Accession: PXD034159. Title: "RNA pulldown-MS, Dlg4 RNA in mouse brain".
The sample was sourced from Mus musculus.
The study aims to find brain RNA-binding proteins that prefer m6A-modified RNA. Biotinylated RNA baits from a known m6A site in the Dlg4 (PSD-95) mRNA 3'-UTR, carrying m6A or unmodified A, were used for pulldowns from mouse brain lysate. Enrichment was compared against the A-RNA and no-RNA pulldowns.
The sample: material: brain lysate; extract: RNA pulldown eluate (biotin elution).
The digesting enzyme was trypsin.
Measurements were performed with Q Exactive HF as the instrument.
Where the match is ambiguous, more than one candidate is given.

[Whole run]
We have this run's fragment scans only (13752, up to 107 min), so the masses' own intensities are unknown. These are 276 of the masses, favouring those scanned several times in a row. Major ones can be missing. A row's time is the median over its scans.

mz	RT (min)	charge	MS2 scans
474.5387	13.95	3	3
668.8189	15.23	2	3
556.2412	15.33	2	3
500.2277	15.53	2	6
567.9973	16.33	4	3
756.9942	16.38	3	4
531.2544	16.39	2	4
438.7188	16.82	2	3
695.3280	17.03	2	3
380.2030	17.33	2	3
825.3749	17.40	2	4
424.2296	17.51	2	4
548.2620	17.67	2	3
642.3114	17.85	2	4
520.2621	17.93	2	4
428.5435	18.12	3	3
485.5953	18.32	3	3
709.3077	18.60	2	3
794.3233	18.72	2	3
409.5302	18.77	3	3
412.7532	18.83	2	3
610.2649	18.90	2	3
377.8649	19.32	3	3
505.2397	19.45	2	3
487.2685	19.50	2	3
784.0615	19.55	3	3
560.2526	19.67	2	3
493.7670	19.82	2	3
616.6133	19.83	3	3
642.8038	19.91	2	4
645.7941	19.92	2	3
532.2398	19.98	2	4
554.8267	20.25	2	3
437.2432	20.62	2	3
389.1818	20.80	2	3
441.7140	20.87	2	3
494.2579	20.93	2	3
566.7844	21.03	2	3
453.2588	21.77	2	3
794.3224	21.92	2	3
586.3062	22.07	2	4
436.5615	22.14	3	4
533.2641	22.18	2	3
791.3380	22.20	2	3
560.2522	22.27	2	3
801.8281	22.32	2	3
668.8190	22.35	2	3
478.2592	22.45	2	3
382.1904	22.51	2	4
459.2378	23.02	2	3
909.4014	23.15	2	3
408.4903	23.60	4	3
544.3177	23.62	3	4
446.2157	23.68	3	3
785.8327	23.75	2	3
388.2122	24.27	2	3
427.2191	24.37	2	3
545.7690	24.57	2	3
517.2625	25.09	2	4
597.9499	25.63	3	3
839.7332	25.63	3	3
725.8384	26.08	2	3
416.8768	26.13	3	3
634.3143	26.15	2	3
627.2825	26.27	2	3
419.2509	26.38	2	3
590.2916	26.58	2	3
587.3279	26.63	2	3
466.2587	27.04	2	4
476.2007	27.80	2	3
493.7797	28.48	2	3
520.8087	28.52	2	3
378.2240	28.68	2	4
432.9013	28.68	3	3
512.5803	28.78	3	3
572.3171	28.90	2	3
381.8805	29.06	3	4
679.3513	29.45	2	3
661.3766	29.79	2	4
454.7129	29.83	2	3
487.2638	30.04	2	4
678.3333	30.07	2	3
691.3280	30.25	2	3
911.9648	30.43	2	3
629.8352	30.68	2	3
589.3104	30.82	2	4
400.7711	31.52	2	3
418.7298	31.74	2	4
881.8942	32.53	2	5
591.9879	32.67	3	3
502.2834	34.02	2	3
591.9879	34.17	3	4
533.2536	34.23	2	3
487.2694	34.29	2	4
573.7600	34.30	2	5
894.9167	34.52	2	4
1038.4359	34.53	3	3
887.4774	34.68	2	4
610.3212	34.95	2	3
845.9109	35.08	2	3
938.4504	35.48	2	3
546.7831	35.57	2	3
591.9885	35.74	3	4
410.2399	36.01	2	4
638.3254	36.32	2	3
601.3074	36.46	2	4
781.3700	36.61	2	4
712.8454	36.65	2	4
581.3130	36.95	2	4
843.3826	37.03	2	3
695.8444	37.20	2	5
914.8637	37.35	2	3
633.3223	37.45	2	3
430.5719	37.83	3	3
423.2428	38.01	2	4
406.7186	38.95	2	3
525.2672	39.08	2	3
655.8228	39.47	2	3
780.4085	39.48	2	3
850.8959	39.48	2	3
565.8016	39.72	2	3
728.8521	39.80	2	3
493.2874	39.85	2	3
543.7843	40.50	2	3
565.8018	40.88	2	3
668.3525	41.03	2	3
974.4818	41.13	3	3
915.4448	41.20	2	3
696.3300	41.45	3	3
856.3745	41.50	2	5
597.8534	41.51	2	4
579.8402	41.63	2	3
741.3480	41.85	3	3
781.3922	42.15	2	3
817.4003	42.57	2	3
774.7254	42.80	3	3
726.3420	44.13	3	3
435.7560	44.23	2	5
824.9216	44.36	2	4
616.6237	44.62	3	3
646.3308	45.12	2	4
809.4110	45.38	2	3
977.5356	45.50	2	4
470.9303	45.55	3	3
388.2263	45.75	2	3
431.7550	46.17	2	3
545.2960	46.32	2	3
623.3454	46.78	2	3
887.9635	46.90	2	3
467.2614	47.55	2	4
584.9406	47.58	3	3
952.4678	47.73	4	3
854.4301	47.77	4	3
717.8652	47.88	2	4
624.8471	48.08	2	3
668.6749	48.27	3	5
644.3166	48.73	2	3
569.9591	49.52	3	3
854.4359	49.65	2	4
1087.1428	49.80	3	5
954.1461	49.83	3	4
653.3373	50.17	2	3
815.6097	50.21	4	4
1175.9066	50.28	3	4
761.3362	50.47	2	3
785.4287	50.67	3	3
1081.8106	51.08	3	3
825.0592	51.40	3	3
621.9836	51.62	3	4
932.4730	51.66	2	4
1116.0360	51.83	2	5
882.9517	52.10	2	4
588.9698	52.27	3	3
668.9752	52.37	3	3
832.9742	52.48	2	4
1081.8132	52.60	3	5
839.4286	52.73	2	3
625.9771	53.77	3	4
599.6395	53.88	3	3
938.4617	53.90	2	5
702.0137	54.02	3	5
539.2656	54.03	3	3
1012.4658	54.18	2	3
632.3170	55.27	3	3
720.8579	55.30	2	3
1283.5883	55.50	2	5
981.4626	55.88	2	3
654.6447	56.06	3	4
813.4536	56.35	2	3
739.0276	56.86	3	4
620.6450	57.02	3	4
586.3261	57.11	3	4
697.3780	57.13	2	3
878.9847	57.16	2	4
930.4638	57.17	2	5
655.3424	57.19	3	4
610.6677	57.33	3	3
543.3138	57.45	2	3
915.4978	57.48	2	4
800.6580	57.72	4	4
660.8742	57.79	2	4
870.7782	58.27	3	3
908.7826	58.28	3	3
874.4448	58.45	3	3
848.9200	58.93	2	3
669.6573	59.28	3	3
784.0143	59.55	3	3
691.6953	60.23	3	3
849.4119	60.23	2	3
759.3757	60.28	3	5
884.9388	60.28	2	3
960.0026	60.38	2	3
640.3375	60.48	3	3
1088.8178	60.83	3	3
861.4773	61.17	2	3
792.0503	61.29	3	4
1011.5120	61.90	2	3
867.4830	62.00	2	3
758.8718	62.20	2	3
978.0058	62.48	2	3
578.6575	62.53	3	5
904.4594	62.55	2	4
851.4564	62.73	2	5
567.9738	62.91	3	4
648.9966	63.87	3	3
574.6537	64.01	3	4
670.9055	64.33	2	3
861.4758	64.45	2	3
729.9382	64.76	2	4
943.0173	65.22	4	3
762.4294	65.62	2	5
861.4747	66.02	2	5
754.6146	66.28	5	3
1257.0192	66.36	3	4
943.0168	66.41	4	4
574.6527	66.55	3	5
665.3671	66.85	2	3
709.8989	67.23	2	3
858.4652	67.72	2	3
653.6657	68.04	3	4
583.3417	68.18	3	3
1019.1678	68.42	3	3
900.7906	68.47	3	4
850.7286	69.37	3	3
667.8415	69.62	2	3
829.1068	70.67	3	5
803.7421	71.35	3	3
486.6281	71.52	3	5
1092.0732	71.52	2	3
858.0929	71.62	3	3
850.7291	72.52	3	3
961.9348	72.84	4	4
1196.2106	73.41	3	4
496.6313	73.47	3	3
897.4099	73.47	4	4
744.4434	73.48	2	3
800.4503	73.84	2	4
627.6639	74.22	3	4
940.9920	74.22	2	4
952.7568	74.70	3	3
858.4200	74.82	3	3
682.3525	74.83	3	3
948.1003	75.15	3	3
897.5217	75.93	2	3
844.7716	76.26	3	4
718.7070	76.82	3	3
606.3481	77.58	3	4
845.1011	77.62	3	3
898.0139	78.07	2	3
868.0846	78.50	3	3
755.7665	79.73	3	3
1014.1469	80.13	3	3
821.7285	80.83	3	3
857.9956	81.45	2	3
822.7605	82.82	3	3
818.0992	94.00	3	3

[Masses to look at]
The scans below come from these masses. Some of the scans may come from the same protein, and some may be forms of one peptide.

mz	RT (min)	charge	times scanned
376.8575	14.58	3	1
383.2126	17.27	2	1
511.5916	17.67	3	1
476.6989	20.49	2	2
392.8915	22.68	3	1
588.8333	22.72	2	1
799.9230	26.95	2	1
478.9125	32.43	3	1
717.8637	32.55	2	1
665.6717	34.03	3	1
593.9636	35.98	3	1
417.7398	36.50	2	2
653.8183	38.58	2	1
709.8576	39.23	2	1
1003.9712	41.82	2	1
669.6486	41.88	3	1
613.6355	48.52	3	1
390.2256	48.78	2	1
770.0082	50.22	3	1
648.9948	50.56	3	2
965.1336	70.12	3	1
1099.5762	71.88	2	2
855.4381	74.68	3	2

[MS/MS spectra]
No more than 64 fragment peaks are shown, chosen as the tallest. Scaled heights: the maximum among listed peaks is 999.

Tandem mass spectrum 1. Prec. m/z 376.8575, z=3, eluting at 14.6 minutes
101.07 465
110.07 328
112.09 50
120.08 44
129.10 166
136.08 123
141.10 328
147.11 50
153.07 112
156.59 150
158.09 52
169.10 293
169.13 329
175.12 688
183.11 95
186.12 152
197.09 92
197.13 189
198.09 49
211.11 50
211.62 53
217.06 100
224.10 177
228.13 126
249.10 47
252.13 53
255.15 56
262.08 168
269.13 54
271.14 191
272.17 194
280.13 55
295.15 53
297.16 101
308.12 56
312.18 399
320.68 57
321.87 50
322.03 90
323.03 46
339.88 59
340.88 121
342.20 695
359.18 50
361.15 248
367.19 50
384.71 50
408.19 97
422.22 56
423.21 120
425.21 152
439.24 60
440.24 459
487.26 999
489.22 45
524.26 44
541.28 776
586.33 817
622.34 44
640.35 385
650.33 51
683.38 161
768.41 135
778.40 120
Peak identities:
- 175.12: y1 +R
- 312.18: y2 +H
- 156.59: y2++
- 440.24: y3 +Q
- 541.28: y4 +T
- 271.14: y4++
- 640.35: y5 +V
- 320.68: y5++
- 768.41: y6 +Q
- 384.71: y6++
- 262.08: b2 +M[+15.9949]N
- 361.15: b3 +V
- 489.22: b4 +Q
- 158.09: y1-NH3
- 295.15: y2-NH3
- 423.21: y3-NH3
- 524.26: y4-NH3
- 622.34: y5-H2O
- 198.09: b2-CH4SO
- 297.16: b3-CH4SO
- 425.21: b4-CH4SO
- 101.07: imm. Q
- 110.07: imm. H
- 112.09: imm. R-NH3
Peptide: M[+15.9949]NVQVTQHR (high)
Protein: Zinc finger protein 638 (Znf638, Q61464)

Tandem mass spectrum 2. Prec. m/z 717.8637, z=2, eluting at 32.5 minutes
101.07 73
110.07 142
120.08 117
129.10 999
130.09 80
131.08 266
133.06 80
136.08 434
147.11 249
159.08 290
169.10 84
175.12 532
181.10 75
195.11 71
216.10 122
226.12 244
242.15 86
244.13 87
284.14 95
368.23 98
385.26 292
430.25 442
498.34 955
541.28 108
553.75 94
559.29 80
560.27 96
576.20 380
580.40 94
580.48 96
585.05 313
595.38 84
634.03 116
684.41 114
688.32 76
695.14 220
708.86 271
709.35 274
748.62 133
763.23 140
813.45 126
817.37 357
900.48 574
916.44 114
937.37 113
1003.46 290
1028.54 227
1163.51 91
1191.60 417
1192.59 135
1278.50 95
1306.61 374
Peak identities:
- 175.12: y1 +R
- 385.26: y3 +PI
- 498.34: y4 +L
- 684.41: y6 +AD
- 813.45: y7 +E
- 900.48: y8 +S
- 1028.54: y9 +Q
- 1191.60: y10 +Y
- 244.13: b2 +KD
- 368.23: y3-NH3
- 226.12: b2-H2O
- 708.86: precursor-H2O++
- 709.35: precursor-NH3++
- 216.10: QS internal
- 101.07: imm. Q
- 136.08: imm. Y
Peptide: KDYQSEADLPIR (high)
Protein: Zinc finger protein 638 (Znf638, Q61464)

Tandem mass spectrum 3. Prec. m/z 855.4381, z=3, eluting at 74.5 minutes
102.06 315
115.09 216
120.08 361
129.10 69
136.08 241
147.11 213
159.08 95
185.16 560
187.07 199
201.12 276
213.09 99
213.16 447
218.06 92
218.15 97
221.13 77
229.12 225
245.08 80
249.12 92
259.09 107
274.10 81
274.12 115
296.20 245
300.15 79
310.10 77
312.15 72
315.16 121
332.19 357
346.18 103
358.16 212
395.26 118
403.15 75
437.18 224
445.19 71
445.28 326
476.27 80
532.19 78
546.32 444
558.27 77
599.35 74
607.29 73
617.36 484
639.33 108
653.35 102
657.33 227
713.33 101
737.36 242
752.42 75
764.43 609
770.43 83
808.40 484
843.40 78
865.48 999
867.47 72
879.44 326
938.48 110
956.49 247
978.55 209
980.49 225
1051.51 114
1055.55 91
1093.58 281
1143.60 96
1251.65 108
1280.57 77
Peak identities:
- 147.11: y1 +K
- 218.15: y2 +A
- 332.19: y3 +N
- 445.28: y4 +L
- 546.32: y5 +T
- 617.36: y6 +A
- 764.43: y7 +F
- 865.48: y8 +T
- 978.55: y9 +I
- 1093.58: y10 +D
- 1251.65: y12 +SA
- 213.16: b2 +LV
- 657.33: b6
- 770.43: b7 +I
- 956.49: b9 +GE
- 1055.55: b10 +V
- 129.10: y1-H2O
- 201.12: y2-NH3
- 315.16: y3-NH3
- 599.35: y6-H2O
- 296.20: b3-H2O
- 395.26: b4-H2O
- 639.33: b6-H2O
- 752.42: b7-H2O
- 938.48: b9-H2O
- 185.16: a2
- 159.08: SA internal
- 187.07: GE internal
- 221.13: TF-CO internal
- 229.12: EV internal
- 245.08: DE internal
- 249.12: TF internal
- 259.09: EE internal
- 300.15: EIG internal
- 358.16: DEI internal
- 403.15: ESAD internal
- 445.19: TVDE internal
- 102.06: imm. E
- 120.08: imm. F
Peptide: LVTVDEIGEVEESADITFATLNAK (high)
Protein: Zinc finger protein 638 (Znf638, Q61464)
Further peaks fit a co-eluting peptide: LC[+57.0215]YVALDFEQEM[+15.9949]ATAASSSSLEK [z=3] - b3 437.18, b5 607.29, y7 737.36, y8 808.40, y9 879.44, y10 980.49

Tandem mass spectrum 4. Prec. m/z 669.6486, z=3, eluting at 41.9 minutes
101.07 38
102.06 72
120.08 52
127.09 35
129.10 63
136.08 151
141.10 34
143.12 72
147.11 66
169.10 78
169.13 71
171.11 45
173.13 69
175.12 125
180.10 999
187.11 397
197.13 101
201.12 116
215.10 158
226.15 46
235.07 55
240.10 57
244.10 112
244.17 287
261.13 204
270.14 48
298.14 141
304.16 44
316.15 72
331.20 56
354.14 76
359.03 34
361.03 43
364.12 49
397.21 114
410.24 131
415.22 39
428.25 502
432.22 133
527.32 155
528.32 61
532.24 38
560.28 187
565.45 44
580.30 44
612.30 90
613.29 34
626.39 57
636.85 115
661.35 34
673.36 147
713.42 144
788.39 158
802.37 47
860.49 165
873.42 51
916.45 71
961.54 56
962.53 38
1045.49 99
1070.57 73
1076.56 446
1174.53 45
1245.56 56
Peak identities:
- 175.12: y1 +R
- 304.16: y2 +E
- 432.22: y3 +Q
- 560.28: y4 +Q
- 673.36: y5 +L
- 788.39: y6 +D
- 916.45: y7 +Q
- 1045.49: y8 +E
- 1174.53: y9 +E
- 1245.56: y10 +A
- 215.10: b2 +DV
- 316.15: b3 +T
- 415.22: b4 +V
- 298.14: b3-H2O
- 397.21: b4-H2O
- 187.11: a2
- 101.07: imm. Q
- 102.06: imm. E
Peptide: DVTVLSM[+15.9949]AEEQDLQQER (high)
Protein: Zinc finger protein 638 (Znf638, Q61464)
Further peaks fit a co-eluting peptide: IM[+15.9949]NTFSVVPSPK [z=2] - y1 147.11, y2 244.17, b2 261.13, y3 331.20, y4 428.25, y5 527.32, y6 626.39, y7 713.42, y8 860.49, y9 961.54

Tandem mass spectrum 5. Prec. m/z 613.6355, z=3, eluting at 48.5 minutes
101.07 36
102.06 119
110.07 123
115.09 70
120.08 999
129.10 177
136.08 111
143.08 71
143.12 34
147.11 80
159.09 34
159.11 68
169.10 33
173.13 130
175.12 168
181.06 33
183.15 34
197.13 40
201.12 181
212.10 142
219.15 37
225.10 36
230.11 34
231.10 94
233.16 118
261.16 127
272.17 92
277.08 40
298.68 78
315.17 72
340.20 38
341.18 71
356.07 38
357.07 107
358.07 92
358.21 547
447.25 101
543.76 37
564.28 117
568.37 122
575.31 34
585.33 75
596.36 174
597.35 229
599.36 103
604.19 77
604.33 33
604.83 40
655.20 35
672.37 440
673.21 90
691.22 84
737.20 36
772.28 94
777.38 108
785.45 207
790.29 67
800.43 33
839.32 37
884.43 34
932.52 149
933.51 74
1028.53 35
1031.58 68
Peak identities:
- 147.11: y1 +K
- 261.16: y2 +N
- 358.21: y3 +P
- 585.33: y5 +NL
- 672.37: y6 +S
- 785.45: y7 +I
- 932.52: y8 +F
- 1031.58: y9 +V
- 129.10: y1-H2O
- 340.20: y3-H2O
- 341.18: y3-NH3
- 604.19: b5-H2O
- 691.22: b6-H2O
- 790.29: b7-H2O
- 102.06: a1
- 173.13: IS-CO internal
- 201.12: IS internal
- 212.10: PN internal
- 277.08: EM[+15.9949] internal
- 315.17: ISN internal
- 120.08: imm. F
Peptide: ESEEM[+15.9949]SVVFISNLPNK (high)
Protein: Zinc finger protein 638 (Znf638, Q61464)

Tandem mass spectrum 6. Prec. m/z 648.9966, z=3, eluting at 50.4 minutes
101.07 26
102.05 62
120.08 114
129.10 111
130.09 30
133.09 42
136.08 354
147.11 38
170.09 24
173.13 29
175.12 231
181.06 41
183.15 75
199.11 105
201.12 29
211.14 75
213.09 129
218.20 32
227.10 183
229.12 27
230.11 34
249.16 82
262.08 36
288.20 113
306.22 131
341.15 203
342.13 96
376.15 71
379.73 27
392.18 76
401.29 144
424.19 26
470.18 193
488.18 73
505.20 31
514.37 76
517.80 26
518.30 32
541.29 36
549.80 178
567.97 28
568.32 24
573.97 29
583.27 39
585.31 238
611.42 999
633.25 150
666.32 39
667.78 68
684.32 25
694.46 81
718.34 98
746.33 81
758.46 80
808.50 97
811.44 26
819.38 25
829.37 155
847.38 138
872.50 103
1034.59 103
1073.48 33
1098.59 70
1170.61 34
Peak identities:
- 175.12: y1 +R
- 288.20: y2 +L
- 401.29: y3 +I
- 514.37: y4 +L
- 611.42: y5 +P
- 306.22: y5++
- 758.46: y6 +M[+15.9949]
- 379.73: y6++
- 872.50: y7 +N
- 1098.59: y9 +PE
- 549.80: y9++
- 376.15: b3 +YPD
- 505.20: b4 +E
- 633.25: b5 +Q
- 746.33: b6 +L
- 847.38: b7 +T
- 1073.48: b9 +PE
- 694.46: y6-CH4SO
- 808.50: y7-CH4SO
- 517.80: y9-CH4SO++
- 541.29: y9-NH3++
- 829.37: b7-H2O
- 718.34: a6
- 183.15: PL-CO internal
- 199.11: TP internal
- 211.14: PL internal
- 213.09: PD internal
- 227.10: PE internal
- 262.08: NM[+15.9949] internal
- 341.15: PEN internal
- 342.13: PDE internal
- 470.18: PDEQ internal
- 488.18: PENM[+15.9949] internal
- 583.27: PDEQL internal
- 684.32: PDEQLT internal
- 101.07: imm. Q
- 102.05: imm. E
- 136.08: imm. Y
- 518.30: y9-CH4SO++ isotope
Peptide: YPDEQLTPENM[+15.9949]PLILR (high)
Protein: Zinc finger protein 638 (Znf638, Q61464)

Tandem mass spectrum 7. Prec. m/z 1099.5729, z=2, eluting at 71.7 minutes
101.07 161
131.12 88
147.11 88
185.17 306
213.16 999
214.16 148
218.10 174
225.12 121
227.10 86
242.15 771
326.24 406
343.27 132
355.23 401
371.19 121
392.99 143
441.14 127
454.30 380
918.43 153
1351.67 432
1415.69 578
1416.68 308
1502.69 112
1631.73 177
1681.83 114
Peak identities:
- 147.11: y1 +K
- 918.43: y7
- 1415.69: y12
- 213.16: b2 +VI
- 326.24: b3 +L
- 454.30: b4 +Q
- 185.17: a2
- 214.16: LQ-CO internal
- 227.10: PE internal
- 242.15: LQ internal
- 355.23: ILQ internal
- 371.19: QLE internal
- 101.07: imm. Q
Peptide: VILQLESPESALSM[+15.9949]YNFLK (fairly high)
Protein: Zinc finger protein 638 (Znf638, Q61464)

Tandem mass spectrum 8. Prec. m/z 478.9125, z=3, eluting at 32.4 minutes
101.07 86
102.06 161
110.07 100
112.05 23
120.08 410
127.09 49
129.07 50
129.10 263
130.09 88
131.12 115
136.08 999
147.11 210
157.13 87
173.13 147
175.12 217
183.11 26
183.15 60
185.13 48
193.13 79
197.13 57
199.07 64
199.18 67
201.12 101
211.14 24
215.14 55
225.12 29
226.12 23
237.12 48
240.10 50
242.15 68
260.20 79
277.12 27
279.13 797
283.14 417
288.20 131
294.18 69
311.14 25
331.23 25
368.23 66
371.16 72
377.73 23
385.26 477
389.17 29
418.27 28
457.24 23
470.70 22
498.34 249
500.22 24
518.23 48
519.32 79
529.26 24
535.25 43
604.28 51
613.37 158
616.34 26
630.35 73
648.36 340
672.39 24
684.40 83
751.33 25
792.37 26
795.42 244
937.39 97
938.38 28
Same neutral mass as scan 2, in a different charge state and at about the same time. The peaks in common include scan 2's y1, y3, y4 and y6.
Peak identities:
- 175.12: y1 +R
- 288.20: y2 +I
- 385.26: y3 +P
- 193.13: y3++
- 498.34: y4 +L
- 613.37: y5 +D
- 684.40: y6 +A
- 535.25: b4
- 751.33: b6 +SE
- 937.39: b8 +AD
- 368.23: y3-NH3
- 226.12: b2-H2O
- 518.23: b4-NH3
- 604.28: b5-H2O
- 101.07: imm. Q
- 102.06: imm. E
- 136.08: imm. Y
Peptide: KDYQSEADLPIR (high)
Protein: Zinc finger protein 638 (Znf638, Q61464)
Further peaks fit a co-eluting peptide: YFETSALK [z=2] - y1 147.11, y2 260.20, b2 311.14, y3 331.23, y4 418.27, y5 519.32, y6 648.36, y7 795.42

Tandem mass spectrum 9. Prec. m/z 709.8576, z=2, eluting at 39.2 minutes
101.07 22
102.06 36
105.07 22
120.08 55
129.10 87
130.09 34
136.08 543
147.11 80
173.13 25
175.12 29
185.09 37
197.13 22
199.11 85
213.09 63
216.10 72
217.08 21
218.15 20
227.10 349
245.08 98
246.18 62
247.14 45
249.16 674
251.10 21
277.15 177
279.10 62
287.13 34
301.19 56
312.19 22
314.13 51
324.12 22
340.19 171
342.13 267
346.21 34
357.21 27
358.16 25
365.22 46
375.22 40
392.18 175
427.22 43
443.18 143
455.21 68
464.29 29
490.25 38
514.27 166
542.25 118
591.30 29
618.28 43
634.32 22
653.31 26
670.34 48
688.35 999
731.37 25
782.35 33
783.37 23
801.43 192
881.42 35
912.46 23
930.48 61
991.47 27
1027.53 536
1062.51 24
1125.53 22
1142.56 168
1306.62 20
Peak identities:
- 147.11: y1 +K
- 246.18: y2 +V
- 375.22: y3 +E
- 490.25: y4 +D
- 591.30: y5 +T
- 688.35: y6 +P
- 801.43: y7 +I
- 930.48: y8 +E
- 1027.53: y9 +P
- 514.27: y9++
- 1142.56: y10 +D
- 653.31: y11++ +Y
- 277.15: b2 +IY
- 392.18: b3 +D
- 618.28: b5 +PE
- 731.37: b6 +I
- 129.10: y1-H2O
- 130.09: y1-NH3
- 357.21: y3-H2O
- 670.34: y6-H2O
- 912.46: y8-H2O
- 1125.53: y10-NH3
- 249.16: a2
- 185.09: DP-CO internal
- 199.11: PT internal
- 213.09: DP internal
- 217.08: TD internal
- 227.10: PE internal
- 251.10: YD-CO internal
- 279.10: YD internal
- 312.19: IPT internal
- 314.13: PTD internal
- 324.12: DPE-H2O internal
- 340.19: PEI internal
- 342.13: DPE internal
- 427.22: IPTD internal
- 443.18: PTDE internal
- 455.21: DPEI internal
- 542.25: PTDEV internal
- 102.06: imm. E
- 136.08: imm. Y
Peptide: IYDPEIPTDEVK (high)
Protein: Zinc finger protein 638 (Znf638, Q61464)
Further peaks fit a co-eluting peptide: DELADEIANSASGK [z=2] - b2 245.08, b3 358.16, y7 634.32, y10 991.47, y11 1062.51

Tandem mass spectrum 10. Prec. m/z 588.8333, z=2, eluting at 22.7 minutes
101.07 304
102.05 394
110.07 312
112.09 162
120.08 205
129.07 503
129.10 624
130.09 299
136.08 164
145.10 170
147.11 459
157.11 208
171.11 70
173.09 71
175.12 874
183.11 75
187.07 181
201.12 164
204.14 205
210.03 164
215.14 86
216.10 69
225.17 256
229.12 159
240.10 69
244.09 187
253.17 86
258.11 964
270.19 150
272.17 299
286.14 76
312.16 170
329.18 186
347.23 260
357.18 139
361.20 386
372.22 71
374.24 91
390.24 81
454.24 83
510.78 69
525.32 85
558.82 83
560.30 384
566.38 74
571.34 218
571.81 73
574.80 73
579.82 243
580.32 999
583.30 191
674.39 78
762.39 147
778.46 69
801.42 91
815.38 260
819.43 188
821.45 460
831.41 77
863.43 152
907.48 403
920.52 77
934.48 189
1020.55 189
Peak identities:
- 175.12: y1 +R
- 583.30: y5
- 907.48: y8 +PNL
- 454.24: y8++
- 510.78: y9++ +L
- 270.19: b2 +RL
- 778.46: b7
- 157.11: y1-H2O
- 253.17: b2-NH3
- 580.32: precursor-NH3++
- 110.07: imm. H
- 112.09: imm. R-NH3
Peptide: RLPNLPSHSR (high)
Protein: Zinc finger protein 638 (Znf638, Q61464)

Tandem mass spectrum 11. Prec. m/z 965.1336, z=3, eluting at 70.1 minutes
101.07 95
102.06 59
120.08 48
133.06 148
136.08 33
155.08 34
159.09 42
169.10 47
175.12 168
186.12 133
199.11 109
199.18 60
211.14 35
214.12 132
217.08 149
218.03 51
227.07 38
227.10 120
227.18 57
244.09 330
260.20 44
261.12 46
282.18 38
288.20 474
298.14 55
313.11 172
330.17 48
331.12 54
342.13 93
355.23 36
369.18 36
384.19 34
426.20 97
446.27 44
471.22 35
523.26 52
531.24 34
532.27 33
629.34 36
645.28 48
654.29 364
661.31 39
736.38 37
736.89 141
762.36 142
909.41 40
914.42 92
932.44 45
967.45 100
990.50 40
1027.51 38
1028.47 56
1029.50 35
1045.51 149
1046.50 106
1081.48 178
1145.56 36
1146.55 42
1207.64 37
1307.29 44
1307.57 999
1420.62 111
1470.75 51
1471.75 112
Peak identities:
- 175.12: y1 +R
- 288.20: y2 +I
- 532.27: y4 +ED
- 661.31: y5 +E
- 762.36: y6 +T
- 1081.48: y9 +DGF
- 1307.57: y11 +PE
- 654.29: y11++
- 244.09: b2 +DQ
- 331.12: b3 +S
- 531.24: b5 +LS
- 932.44: b9
- 1045.51: b10 +L
- 645.28: y11-H2O++
- 227.07: b2-NH3
- 313.11: b3-H2O
- 426.20: b4-H2O
- 914.42: b9-H2O
- 1027.51: b10-H2O
- 199.11: PE-CO internal
- 199.18: IL-CO internal
- 211.14: LP internal
- 217.08: SE internal
- 227.10: PE internal
- 227.18: IL internal
- 330.17: SEL internal
- 342.13: PED internal
- 101.07: imm. Q
- 102.06: imm. E
- 120.08: imm. F
Peptide: DQSLSSNSILLVSELPEDGFTEEDIR (high)
Protein: Zinc finger protein 638 (Znf638, Q61464)

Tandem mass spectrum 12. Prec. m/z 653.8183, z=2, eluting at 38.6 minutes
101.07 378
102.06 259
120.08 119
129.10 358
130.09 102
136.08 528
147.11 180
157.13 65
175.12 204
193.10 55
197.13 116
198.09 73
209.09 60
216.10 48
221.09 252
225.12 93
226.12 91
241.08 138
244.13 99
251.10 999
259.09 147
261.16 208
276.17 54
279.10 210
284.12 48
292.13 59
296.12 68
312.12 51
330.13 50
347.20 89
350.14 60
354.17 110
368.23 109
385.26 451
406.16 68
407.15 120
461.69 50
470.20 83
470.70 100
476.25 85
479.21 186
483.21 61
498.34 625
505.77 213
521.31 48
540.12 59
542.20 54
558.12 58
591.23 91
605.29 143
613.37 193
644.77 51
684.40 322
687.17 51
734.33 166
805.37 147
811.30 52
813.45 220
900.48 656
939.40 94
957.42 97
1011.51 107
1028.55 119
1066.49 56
Relative to scan 2, this peptide measures about 128.09 Da lighter. Recurring here: scan 2's y1, y3, y4, y6, y7, y8 and y9.
Peak identities:
- 175.12: y1 +R
- 385.26: y3 +PI
- 498.34: y4 +L
- 613.37: y5 +D
- 684.40: y6 +A
- 813.45: y7 +E
- 900.48: y8 +S
- 1028.55: y9 +Q
- 279.10: b2 +DY
- 407.15: b3 +Q
- 368.23: y3-NH3
- 1011.51: y9-NH3
- 505.77: y9-H2O++
- 251.10: a2
- 198.09: QS-H2O internal
- 216.10: QS internal
- 292.13: YQ internal
- 101.07: imm. Q
- 102.06: imm. E
- 136.08: imm. Y
Peptide: DYQSEADLPIR (high)
Protein: Zinc finger protein 638 (Znf638, Q61464)
Further peaks fit a co-eluting peptide: QLEEAEEEATR [z=2] - y2 276.17, y3 347.20, y4 476.25, y5 605.29, y6 734.33, y7 805.37

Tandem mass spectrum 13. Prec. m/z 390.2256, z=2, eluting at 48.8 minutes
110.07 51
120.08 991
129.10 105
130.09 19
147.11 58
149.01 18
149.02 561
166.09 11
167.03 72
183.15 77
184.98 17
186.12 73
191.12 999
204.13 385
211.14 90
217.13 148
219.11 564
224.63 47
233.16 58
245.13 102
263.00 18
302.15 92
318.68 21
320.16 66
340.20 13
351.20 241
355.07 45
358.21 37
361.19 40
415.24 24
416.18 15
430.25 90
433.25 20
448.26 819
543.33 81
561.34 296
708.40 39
Peak identities:
- 147.11: y1 +K
- 204.13: y2 +G
- 351.20: y3 +F
- 448.26: y4 +P
- 224.63: y4++
- 561.34: y5 +L
- 708.40: y6 +F
- 219.11: b2 +AF
- 129.10: y1-H2O
- 130.09: y1-NH3
- 186.12: y2-H2O
- 430.25: y4-H2O
- 191.12: a2
- 183.15: LP-CO internal
- 211.14: LP internal
- 217.13: PF-CO internal
- 245.13: PF internal
- 302.15: PFG internal
- 358.21: FLP internal
- 415.24: LPFG internal
- 120.08: imm. F
Peptide: AFLPFGK (high)
Protein: Zinc finger protein 638 (Znf638, Q61464)

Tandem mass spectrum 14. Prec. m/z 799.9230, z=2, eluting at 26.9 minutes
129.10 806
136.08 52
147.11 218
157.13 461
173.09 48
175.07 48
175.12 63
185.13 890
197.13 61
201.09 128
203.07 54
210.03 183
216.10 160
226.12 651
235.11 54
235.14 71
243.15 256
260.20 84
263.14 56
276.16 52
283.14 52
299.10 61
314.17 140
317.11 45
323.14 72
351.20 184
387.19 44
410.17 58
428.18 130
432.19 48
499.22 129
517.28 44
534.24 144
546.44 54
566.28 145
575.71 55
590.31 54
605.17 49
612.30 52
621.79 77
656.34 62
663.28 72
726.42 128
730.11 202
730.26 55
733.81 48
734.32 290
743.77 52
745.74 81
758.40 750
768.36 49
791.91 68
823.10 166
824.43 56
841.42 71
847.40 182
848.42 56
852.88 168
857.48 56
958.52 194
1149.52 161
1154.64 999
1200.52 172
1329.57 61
Peak identities:
- 147.11: y1 +K
- 260.20: y2 +I
- 590.31: y5 +NSE
- 758.40: y7 +PA
- 857.48: y8 +V
- 958.52: y9 +T
- 1154.64: y11 +PV
- 203.07: b2 +DS
- 317.11: b3 +N
- 129.10: y1-H2O
- 299.10: b3-H2O
- 428.18: b4-NH3
- 175.07: a2
- 283.14: PAN internal
- 499.22: PANSE internal
- 612.30: PANSEI internal
Peptide: DSNKPVTVPANSEIK (high)
Protein: Zinc finger protein 638 (Znf638, Q61464)

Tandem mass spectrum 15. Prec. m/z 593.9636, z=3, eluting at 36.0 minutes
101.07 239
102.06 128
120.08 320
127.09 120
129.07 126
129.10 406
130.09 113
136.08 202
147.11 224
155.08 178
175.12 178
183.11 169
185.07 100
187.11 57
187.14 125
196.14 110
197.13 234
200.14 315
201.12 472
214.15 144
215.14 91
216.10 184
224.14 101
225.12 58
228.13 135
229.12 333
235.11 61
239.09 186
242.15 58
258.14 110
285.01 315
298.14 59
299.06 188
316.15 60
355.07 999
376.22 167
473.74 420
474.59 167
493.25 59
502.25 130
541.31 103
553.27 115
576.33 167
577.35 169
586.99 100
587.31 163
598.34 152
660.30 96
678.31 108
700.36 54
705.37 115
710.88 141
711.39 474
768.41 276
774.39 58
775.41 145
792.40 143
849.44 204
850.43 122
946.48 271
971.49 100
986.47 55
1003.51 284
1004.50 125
Peak identities:
- 147.11: y1 +K
- 376.22: y3 +TQ
- 576.33: y5 +TV
- 705.37: y6 +E
- 792.40: y7 +S
- 849.44: y8 +G
- 946.48: y9 +P
- 473.74: y9++
- 1003.51: y10 +G
- 502.25: y10++
- 229.12: b2 +LD
- 316.15: b3 +S
- 678.31: b6 +FSQ
- 129.10: y1-H2O
- 130.09: y1-NH3
- 258.14: y2-NH3
- 774.39: y7-H2O
- 986.47: y10-NH3
- 493.25: y10-H2O++
- 298.14: b3-H2O
- 660.30: b6-H2O
- 201.12: a2
- 101.07: imm. Q
- 102.06: imm. E
- 120.08: imm. F
Peptide: LDSFSQVGPGSETVTQK (high)
Protein: Zinc finger protein 638 (Znf638, Q61464)

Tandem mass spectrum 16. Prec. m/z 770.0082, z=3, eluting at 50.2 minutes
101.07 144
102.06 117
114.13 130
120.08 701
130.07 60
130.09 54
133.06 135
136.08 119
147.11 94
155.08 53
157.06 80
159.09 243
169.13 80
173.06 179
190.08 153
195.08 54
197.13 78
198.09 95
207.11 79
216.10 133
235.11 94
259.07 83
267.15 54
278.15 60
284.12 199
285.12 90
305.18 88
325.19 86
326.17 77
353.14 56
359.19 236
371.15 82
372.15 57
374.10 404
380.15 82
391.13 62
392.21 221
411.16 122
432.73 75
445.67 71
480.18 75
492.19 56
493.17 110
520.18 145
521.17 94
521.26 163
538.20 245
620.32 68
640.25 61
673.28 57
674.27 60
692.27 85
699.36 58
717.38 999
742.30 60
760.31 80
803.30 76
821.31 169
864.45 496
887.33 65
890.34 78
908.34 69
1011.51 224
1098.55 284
Peak identities:
- 147.11: y1 +K
- 305.18: y3 +GT
- 392.21: y4 +S
- 521.26: y5 +E
- 620.32: y6 +V
- 717.38: y7 +P
- 359.19: y7++
- 864.45: y8 +F
- 432.73: y8++
- 1011.51: y9 +F
- 1098.55: y10 +S
- 391.13: b3 +QM[+15.9949]D
- 538.20: b4 +F
- 692.27: b6 +PG
- 821.31: b7 +E
- 908.34: b8 +S
- 130.09: y1-NH3
- 699.36: y7-H2O
- 259.07: b2-NH3
- 374.10: b3-NH3
- 520.18: b4-H2O
- 521.17: b4-NH3
- 674.27: b6-H2O
- 803.30: b7-H2O
- 890.34: b8-H2O
- 101.07: a1
- 155.08: PG internal
- 169.13: PV-CO internal
- 197.13: PV internal
- 198.09: SQ-H2O internal
- 207.11: SF-CO internal
- 216.10: SQ internal
- 235.11: SF internal
- 284.12: PGE internal
- 326.17: PVE internal
- 371.15: PGES internal
- 102.06: imm. E
- 120.08: imm. F
Peptide: QM[+15.9949]DFPGESSSQSFFPVESGTK (high)
Protein: Zinc finger protein 638 (Znf638, Q61464)

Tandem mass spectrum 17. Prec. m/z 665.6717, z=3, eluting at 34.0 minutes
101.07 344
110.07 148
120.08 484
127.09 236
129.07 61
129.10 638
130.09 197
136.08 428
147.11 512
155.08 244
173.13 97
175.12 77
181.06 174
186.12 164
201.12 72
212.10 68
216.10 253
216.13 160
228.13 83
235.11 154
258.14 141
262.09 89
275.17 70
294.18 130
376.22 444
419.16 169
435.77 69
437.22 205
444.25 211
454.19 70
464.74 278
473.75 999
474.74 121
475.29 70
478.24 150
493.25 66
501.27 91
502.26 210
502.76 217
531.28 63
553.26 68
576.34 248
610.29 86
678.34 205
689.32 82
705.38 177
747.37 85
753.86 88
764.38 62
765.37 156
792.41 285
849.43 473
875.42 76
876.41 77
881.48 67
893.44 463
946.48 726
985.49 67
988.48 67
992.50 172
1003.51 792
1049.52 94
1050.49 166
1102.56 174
Relative to scan 15, the neutral mass is about 215.12 Da heavier. Recurring here: scan 15's y5, y6, y7, y8, y9, y9++, y10 and y10++. Moved by the same mass: scan 15's b2 to 444.25 (b4 here), b3 to 531.28 (b5 here), b6 to 893.44 (b8 here).
Peak identities:
- 147.11: y1 +K
- 275.17: y2 +Q
- 376.22: y3 +T
- 475.29: y4 +V
- 576.34: y5 +T
- 705.38: y6 +E
- 792.41: y7 +S
- 849.43: y8 +G
- 946.48: y9 +P
- 473.75: y9++
- 1003.51: y10 +G
- 502.26: y10++
- 1102.56: y11 +V
- 216.13: b2 +SK
- 444.25: b4 +LD
- 531.28: b5 +S
- 678.34: b6 +F
- 765.37: b7 +S
- 893.44: b8 +Q
- 992.50: b9 +V
- 1049.52: b10 +G
- 129.10: y1-H2O
- 130.09: y1-NH3
- 258.14: y2-NH3
- 464.74: y9-H2O++
- 985.49: y10-H2O
- 493.25: y10-H2O++
- 747.37: b7-H2O
- 875.42: b8-H2O
- 876.41: b8-NH3
- 127.09: GP-CO internal
- 155.08: GP internal
- 173.13: TV-CO internal
- 201.12: TV internal
- 212.10: GPG internal
- 216.10: SQ internal
- 228.13: QV internal
- 235.11: SF internal
- 101.07: imm. Q
- 120.08: imm. F
- 502.76: y10++ isotope
Peptide: SKLDSFSQVGPGSETVTQK (high)
Protein: Zinc finger protein 638 (Znf638, Q61464)

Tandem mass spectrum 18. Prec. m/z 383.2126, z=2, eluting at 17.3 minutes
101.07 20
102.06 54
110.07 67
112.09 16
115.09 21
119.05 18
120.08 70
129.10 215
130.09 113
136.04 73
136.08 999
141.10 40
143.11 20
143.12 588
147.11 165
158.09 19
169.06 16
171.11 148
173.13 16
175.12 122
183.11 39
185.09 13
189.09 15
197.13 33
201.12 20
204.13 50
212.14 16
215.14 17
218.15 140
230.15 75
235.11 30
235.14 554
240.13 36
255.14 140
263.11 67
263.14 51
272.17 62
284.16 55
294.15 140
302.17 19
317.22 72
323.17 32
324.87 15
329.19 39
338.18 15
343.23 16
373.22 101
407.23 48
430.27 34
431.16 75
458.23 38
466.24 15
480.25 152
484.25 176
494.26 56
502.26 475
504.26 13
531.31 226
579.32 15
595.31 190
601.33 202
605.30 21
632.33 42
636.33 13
Peak identities:
- 147.11: y1 +K
- 294.15: y2 +M[+15.9949]
- 407.23: y3 +I
- 494.26: y4 +S
- 595.31: y5 +T
- 171.11: b2 +AV
- 129.10: y1-H2O
- 130.09: y1-NH3
- 230.15: y2-CH4SO
- 343.23: y3-CH4SO
- 430.27: y4-CH4SO
- 531.31: y5-CH4SO
- 143.12: a2
- 284.16: TSI-H2O internal
- 302.17: TSI internal
Peptide: AVTSIM[+15.9949]K (fairly high)
Protein: Zinc finger protein 638 (Znf638, Q61464)

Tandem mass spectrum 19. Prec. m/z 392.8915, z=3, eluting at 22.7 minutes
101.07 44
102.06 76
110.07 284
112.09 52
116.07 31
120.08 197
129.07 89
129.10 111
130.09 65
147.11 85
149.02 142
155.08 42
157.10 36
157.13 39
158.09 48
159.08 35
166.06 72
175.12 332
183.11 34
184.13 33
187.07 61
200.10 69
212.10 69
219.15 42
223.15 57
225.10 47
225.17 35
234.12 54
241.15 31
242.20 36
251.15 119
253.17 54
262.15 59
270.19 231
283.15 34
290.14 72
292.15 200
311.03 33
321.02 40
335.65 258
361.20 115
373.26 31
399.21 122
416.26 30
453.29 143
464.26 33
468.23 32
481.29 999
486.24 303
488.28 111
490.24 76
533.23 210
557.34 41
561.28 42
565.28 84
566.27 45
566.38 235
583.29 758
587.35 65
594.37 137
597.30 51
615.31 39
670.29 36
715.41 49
Same neutral mass as scan 10, at another charge and at about the same time. Recurring here: that scan's b2, y1 and y5.
Peak identities:
- 175.12: y1 +R
- 262.15: y2 +S
- 399.21: y3 +H
- 486.24: y4 +S
- 583.29: y5 +P
- 292.15: y5++
- 270.19: b2 +RL
- 184.13: b3++ +P
- 481.29: b4 +N
- 241.15: b4++
- 594.37: b5 +L
- 158.09: y1-NH3
- 468.23: y4-H2O
- 565.28: y5-H2O
- 566.27: y5-NH3
- 283.15: y5-H2O++
- 253.17: b2-NH3
- 464.26: b4-NH3
- 242.20: a2
- 453.29: a4
- 566.38: a5
- 212.10: PN internal
- 225.10: SH internal
- 110.07: imm. H
- 112.09: imm. R-NH3
Peptide: RLPNLPSHSR (high)
Protein: Zinc finger protein 638 (Znf638, Q61464)

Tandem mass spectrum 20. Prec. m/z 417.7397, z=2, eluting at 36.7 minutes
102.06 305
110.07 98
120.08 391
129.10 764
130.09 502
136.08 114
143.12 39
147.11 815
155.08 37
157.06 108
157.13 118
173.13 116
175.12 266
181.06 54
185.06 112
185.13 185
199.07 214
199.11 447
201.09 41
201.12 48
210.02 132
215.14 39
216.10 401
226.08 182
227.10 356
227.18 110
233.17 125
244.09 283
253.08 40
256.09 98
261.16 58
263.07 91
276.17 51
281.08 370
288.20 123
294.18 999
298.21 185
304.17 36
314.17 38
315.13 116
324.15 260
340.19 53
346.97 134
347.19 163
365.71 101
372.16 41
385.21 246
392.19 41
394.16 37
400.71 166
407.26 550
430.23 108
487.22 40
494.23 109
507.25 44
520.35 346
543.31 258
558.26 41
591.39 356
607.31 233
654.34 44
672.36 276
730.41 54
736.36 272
Peak identities:
- 147.11: y1 +K
- 294.18: y2 +F
- 407.26: y3 +I
- 520.35: y4 +I
- 591.39: y5 +A
- 244.09: b2 +NE
- 315.13: b3 +A
- 129.10: y1-H2O
- 130.09: y1-NH3
- 276.17: y2-H2O
- 226.08: b2-H2O
- 216.10: a2
- 298.21: AII internal
- 314.17: EAI internal
- 102.06: imm. E
- 120.08: imm. F
Peptide: NEAIIFK (high)
Protein: Zinc finger protein 638 (Znf638, Q61464)

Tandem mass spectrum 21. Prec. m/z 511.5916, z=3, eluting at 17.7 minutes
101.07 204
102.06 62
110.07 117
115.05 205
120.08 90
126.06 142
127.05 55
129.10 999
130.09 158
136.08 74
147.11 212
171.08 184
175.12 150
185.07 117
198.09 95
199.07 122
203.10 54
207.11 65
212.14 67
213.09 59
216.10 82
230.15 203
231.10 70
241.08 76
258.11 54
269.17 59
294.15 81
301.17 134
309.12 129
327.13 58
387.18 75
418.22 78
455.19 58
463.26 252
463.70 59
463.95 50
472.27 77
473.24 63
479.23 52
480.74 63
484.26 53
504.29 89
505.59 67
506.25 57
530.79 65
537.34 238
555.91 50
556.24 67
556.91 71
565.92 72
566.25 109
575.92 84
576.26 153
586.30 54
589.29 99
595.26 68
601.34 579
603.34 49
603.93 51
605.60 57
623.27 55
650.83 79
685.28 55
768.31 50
Peak identities:
- 147.11: y1 +K
- 294.15: y2 +M[+15.9949]
- 504.29: y4 +PI
- 601.34: y5 +P
- 301.17: y5++
- 530.79: y9++
- 216.10: b2 +QS
- 129.10: y1-H2O
- 130.09: y1-NH3
- 230.15: y2-CH4SO
- 537.34: y5-CH4SO
- 269.17: y5-CH4SO++
- 586.30: y10-H2O++
- 650.83: y11-NH3++
- 198.09: b2-H2O
- 199.07: b2-NH3
- 327.13: b3-NH3
- 455.19: b4-H2O
- 556.24: b5-H2O
- 685.28: b6-H2O
- 101.07: a1
- 505.59: precursor-H2O+++
- 102.06: imm. E
Peptide: QSQETETKPPIM[+15.9949]K (high)
Protein: Zinc finger protein 638 (Znf638, Q61464)

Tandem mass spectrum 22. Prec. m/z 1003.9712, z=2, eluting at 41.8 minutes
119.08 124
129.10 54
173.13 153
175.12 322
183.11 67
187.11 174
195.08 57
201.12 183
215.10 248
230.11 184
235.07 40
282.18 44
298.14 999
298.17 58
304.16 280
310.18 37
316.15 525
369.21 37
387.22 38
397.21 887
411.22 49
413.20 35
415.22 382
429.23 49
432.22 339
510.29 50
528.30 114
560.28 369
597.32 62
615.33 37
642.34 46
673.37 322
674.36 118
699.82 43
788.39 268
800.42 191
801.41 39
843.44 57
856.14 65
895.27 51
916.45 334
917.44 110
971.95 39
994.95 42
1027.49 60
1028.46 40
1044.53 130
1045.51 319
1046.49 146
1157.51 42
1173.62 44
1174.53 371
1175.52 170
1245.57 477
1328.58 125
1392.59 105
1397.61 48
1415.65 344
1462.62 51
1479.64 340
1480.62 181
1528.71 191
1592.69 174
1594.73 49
The same neutral mass as scan 4, in a different charge state and at about the same time. Recurring here: that scan's y3, y4, y5, y6, y7, y8, y9 and y10.
Peak identities:
- 175.12: y1 +R
- 304.16: y2 +E
- 432.22: y3 +Q
- 560.28: y4 +Q
- 673.37: y5 +L
- 788.39: y6 +D
- 916.45: y7 +Q
- 1045.51: y8 +E
- 1174.53: y9 +E
- 1245.57: y10 +A
- 1392.59: y11 +M[+15.9949]
- 1479.64: y12 +S
- 215.10: b2 +DV
- 316.15: b3 +T
- 415.22: b4 +V
- 528.30: b5 +L
- 615.33: b6 +S
- 1027.49: y8-H2O
- 1028.46: y8-NH3
- 1157.51: y9-NH3
- 1415.65: y12-CH4SO
- 1462.62: y12-NH3
- 298.14: b3-H2O
- 397.21: b4-H2O
- 510.29: b5-H2O
- 597.32: b6-H2O
- 187.11: a2
- 387.22: a4
- 994.95: precursor-H2O++
- 173.13: VT-CO internal
- 183.11: VT-H2O internal
- 201.12: VT internal
- 235.07: SM[+15.9949] internal
Peptide: DVTVLSM[+15.9949]AEEQDLQQER (high)
Protein: Zinc finger protein 638 (Znf638, Q61464)

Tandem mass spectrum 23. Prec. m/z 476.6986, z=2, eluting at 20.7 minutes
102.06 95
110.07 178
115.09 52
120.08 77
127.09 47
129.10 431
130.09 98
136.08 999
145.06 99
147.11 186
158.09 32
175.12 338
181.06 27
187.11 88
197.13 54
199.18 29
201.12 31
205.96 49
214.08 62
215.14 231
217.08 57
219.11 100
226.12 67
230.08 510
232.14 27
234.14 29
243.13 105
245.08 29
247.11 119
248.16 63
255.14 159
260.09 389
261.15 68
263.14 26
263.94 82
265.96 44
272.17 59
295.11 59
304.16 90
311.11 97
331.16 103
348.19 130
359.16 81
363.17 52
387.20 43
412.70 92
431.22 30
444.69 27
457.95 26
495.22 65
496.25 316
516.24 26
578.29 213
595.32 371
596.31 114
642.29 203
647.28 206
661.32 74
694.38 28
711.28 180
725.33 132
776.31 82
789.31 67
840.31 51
Peak identities:
- 147.11: y1 +K
- 261.15: y2 +N
- 348.19: y3 +S
- 495.22: y4 +M[+15.9949]
- 642.29: y5 +F
- 789.31: y6 +M[+15.9949]
- 311.11: b2 +YM[+15.9949]
- 129.10: y1-H2O
- 130.09: y1-NH3
- 331.16: y3-NH3
- 431.22: y4-CH4SO
- 578.29: y5-CH4SO
- 725.33: y6-CH4SO
- 247.11: b2-CH4SO
- 120.08: imm. F
- 136.08: imm. Y
Peptide: YM[+15.9949]FM[+15.9949]SNK (high)
Protein: Zinc finger protein 638 (Znf638, Q61464)

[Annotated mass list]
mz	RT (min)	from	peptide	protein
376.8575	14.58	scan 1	M[+15.9949]NVQVTQHR	Znf638
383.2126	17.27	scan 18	AVTSIM[+15.9949]K	Znf638
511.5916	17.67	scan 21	QSQETETKPPIM[+15.9949]K	Znf638
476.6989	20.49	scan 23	YM[+15.9949]FM[+15.9949]SNK	Znf638
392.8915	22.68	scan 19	RLPNLPSHSR	Znf638
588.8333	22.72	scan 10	RLPNLPSHSR	Znf638
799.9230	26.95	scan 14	DSNKPVTVPANSEIK	Znf638
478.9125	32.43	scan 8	KDYQSEADLPIR	Znf638
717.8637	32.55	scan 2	KDYQSEADLPIR	Znf638
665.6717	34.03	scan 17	SKLDSFSQVGPGSETVTQK	Znf638
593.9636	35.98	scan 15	LDSFSQVGPGSETVTQK	Znf638
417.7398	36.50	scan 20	NEAIIFK	Znf638
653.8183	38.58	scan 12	DYQSEADLPIR	Znf638
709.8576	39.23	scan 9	IYDPEIPTDEVK	Znf638
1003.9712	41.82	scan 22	DVTVLSM[+15.9949]AEEQDLQQER	Znf638
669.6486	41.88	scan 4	DVTVLSM[+15.9949]AEEQDLQQER	Znf638
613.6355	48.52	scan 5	ESEEM[+15.9949]SVVFISNLPNK	Znf638
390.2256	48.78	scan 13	AFLPFGK	Znf638
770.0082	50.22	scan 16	QM[+15.9949]DFPGESSSQSFFPVESGTK	Znf638
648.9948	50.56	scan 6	YPDEQLTPENM[+15.9949]PLILR	Znf638
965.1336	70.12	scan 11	DQSLSSNSILLVSELPEDGFTEEDIR	Znf638
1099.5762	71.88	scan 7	VILQLESPESALSM[+15.9949]YNFLK	Znf638
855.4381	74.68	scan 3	LVTVDEIGEVEESADITFATLNAK	Znf638

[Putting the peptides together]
- Scans 1, 2, 3, 4, 5, 6, 7, 8, 9, 10, 11, 12, 13, 14, 15, 16, 17, 18, 19, 20, 21, 22 and 23: 20 peptides of Zinc finger protein 638 (Znf638, Q61464). These scans cover residues 69-77, 160-175, 185-194, 228-239, 271-291, 369-380, 669-694, 696-702, 724-730, 852-866, 897-912, 1034-1040, 1043-1061, 1332-1338, 1486-1498, 1656-1696 and 1803-1821 of its 1960 residues.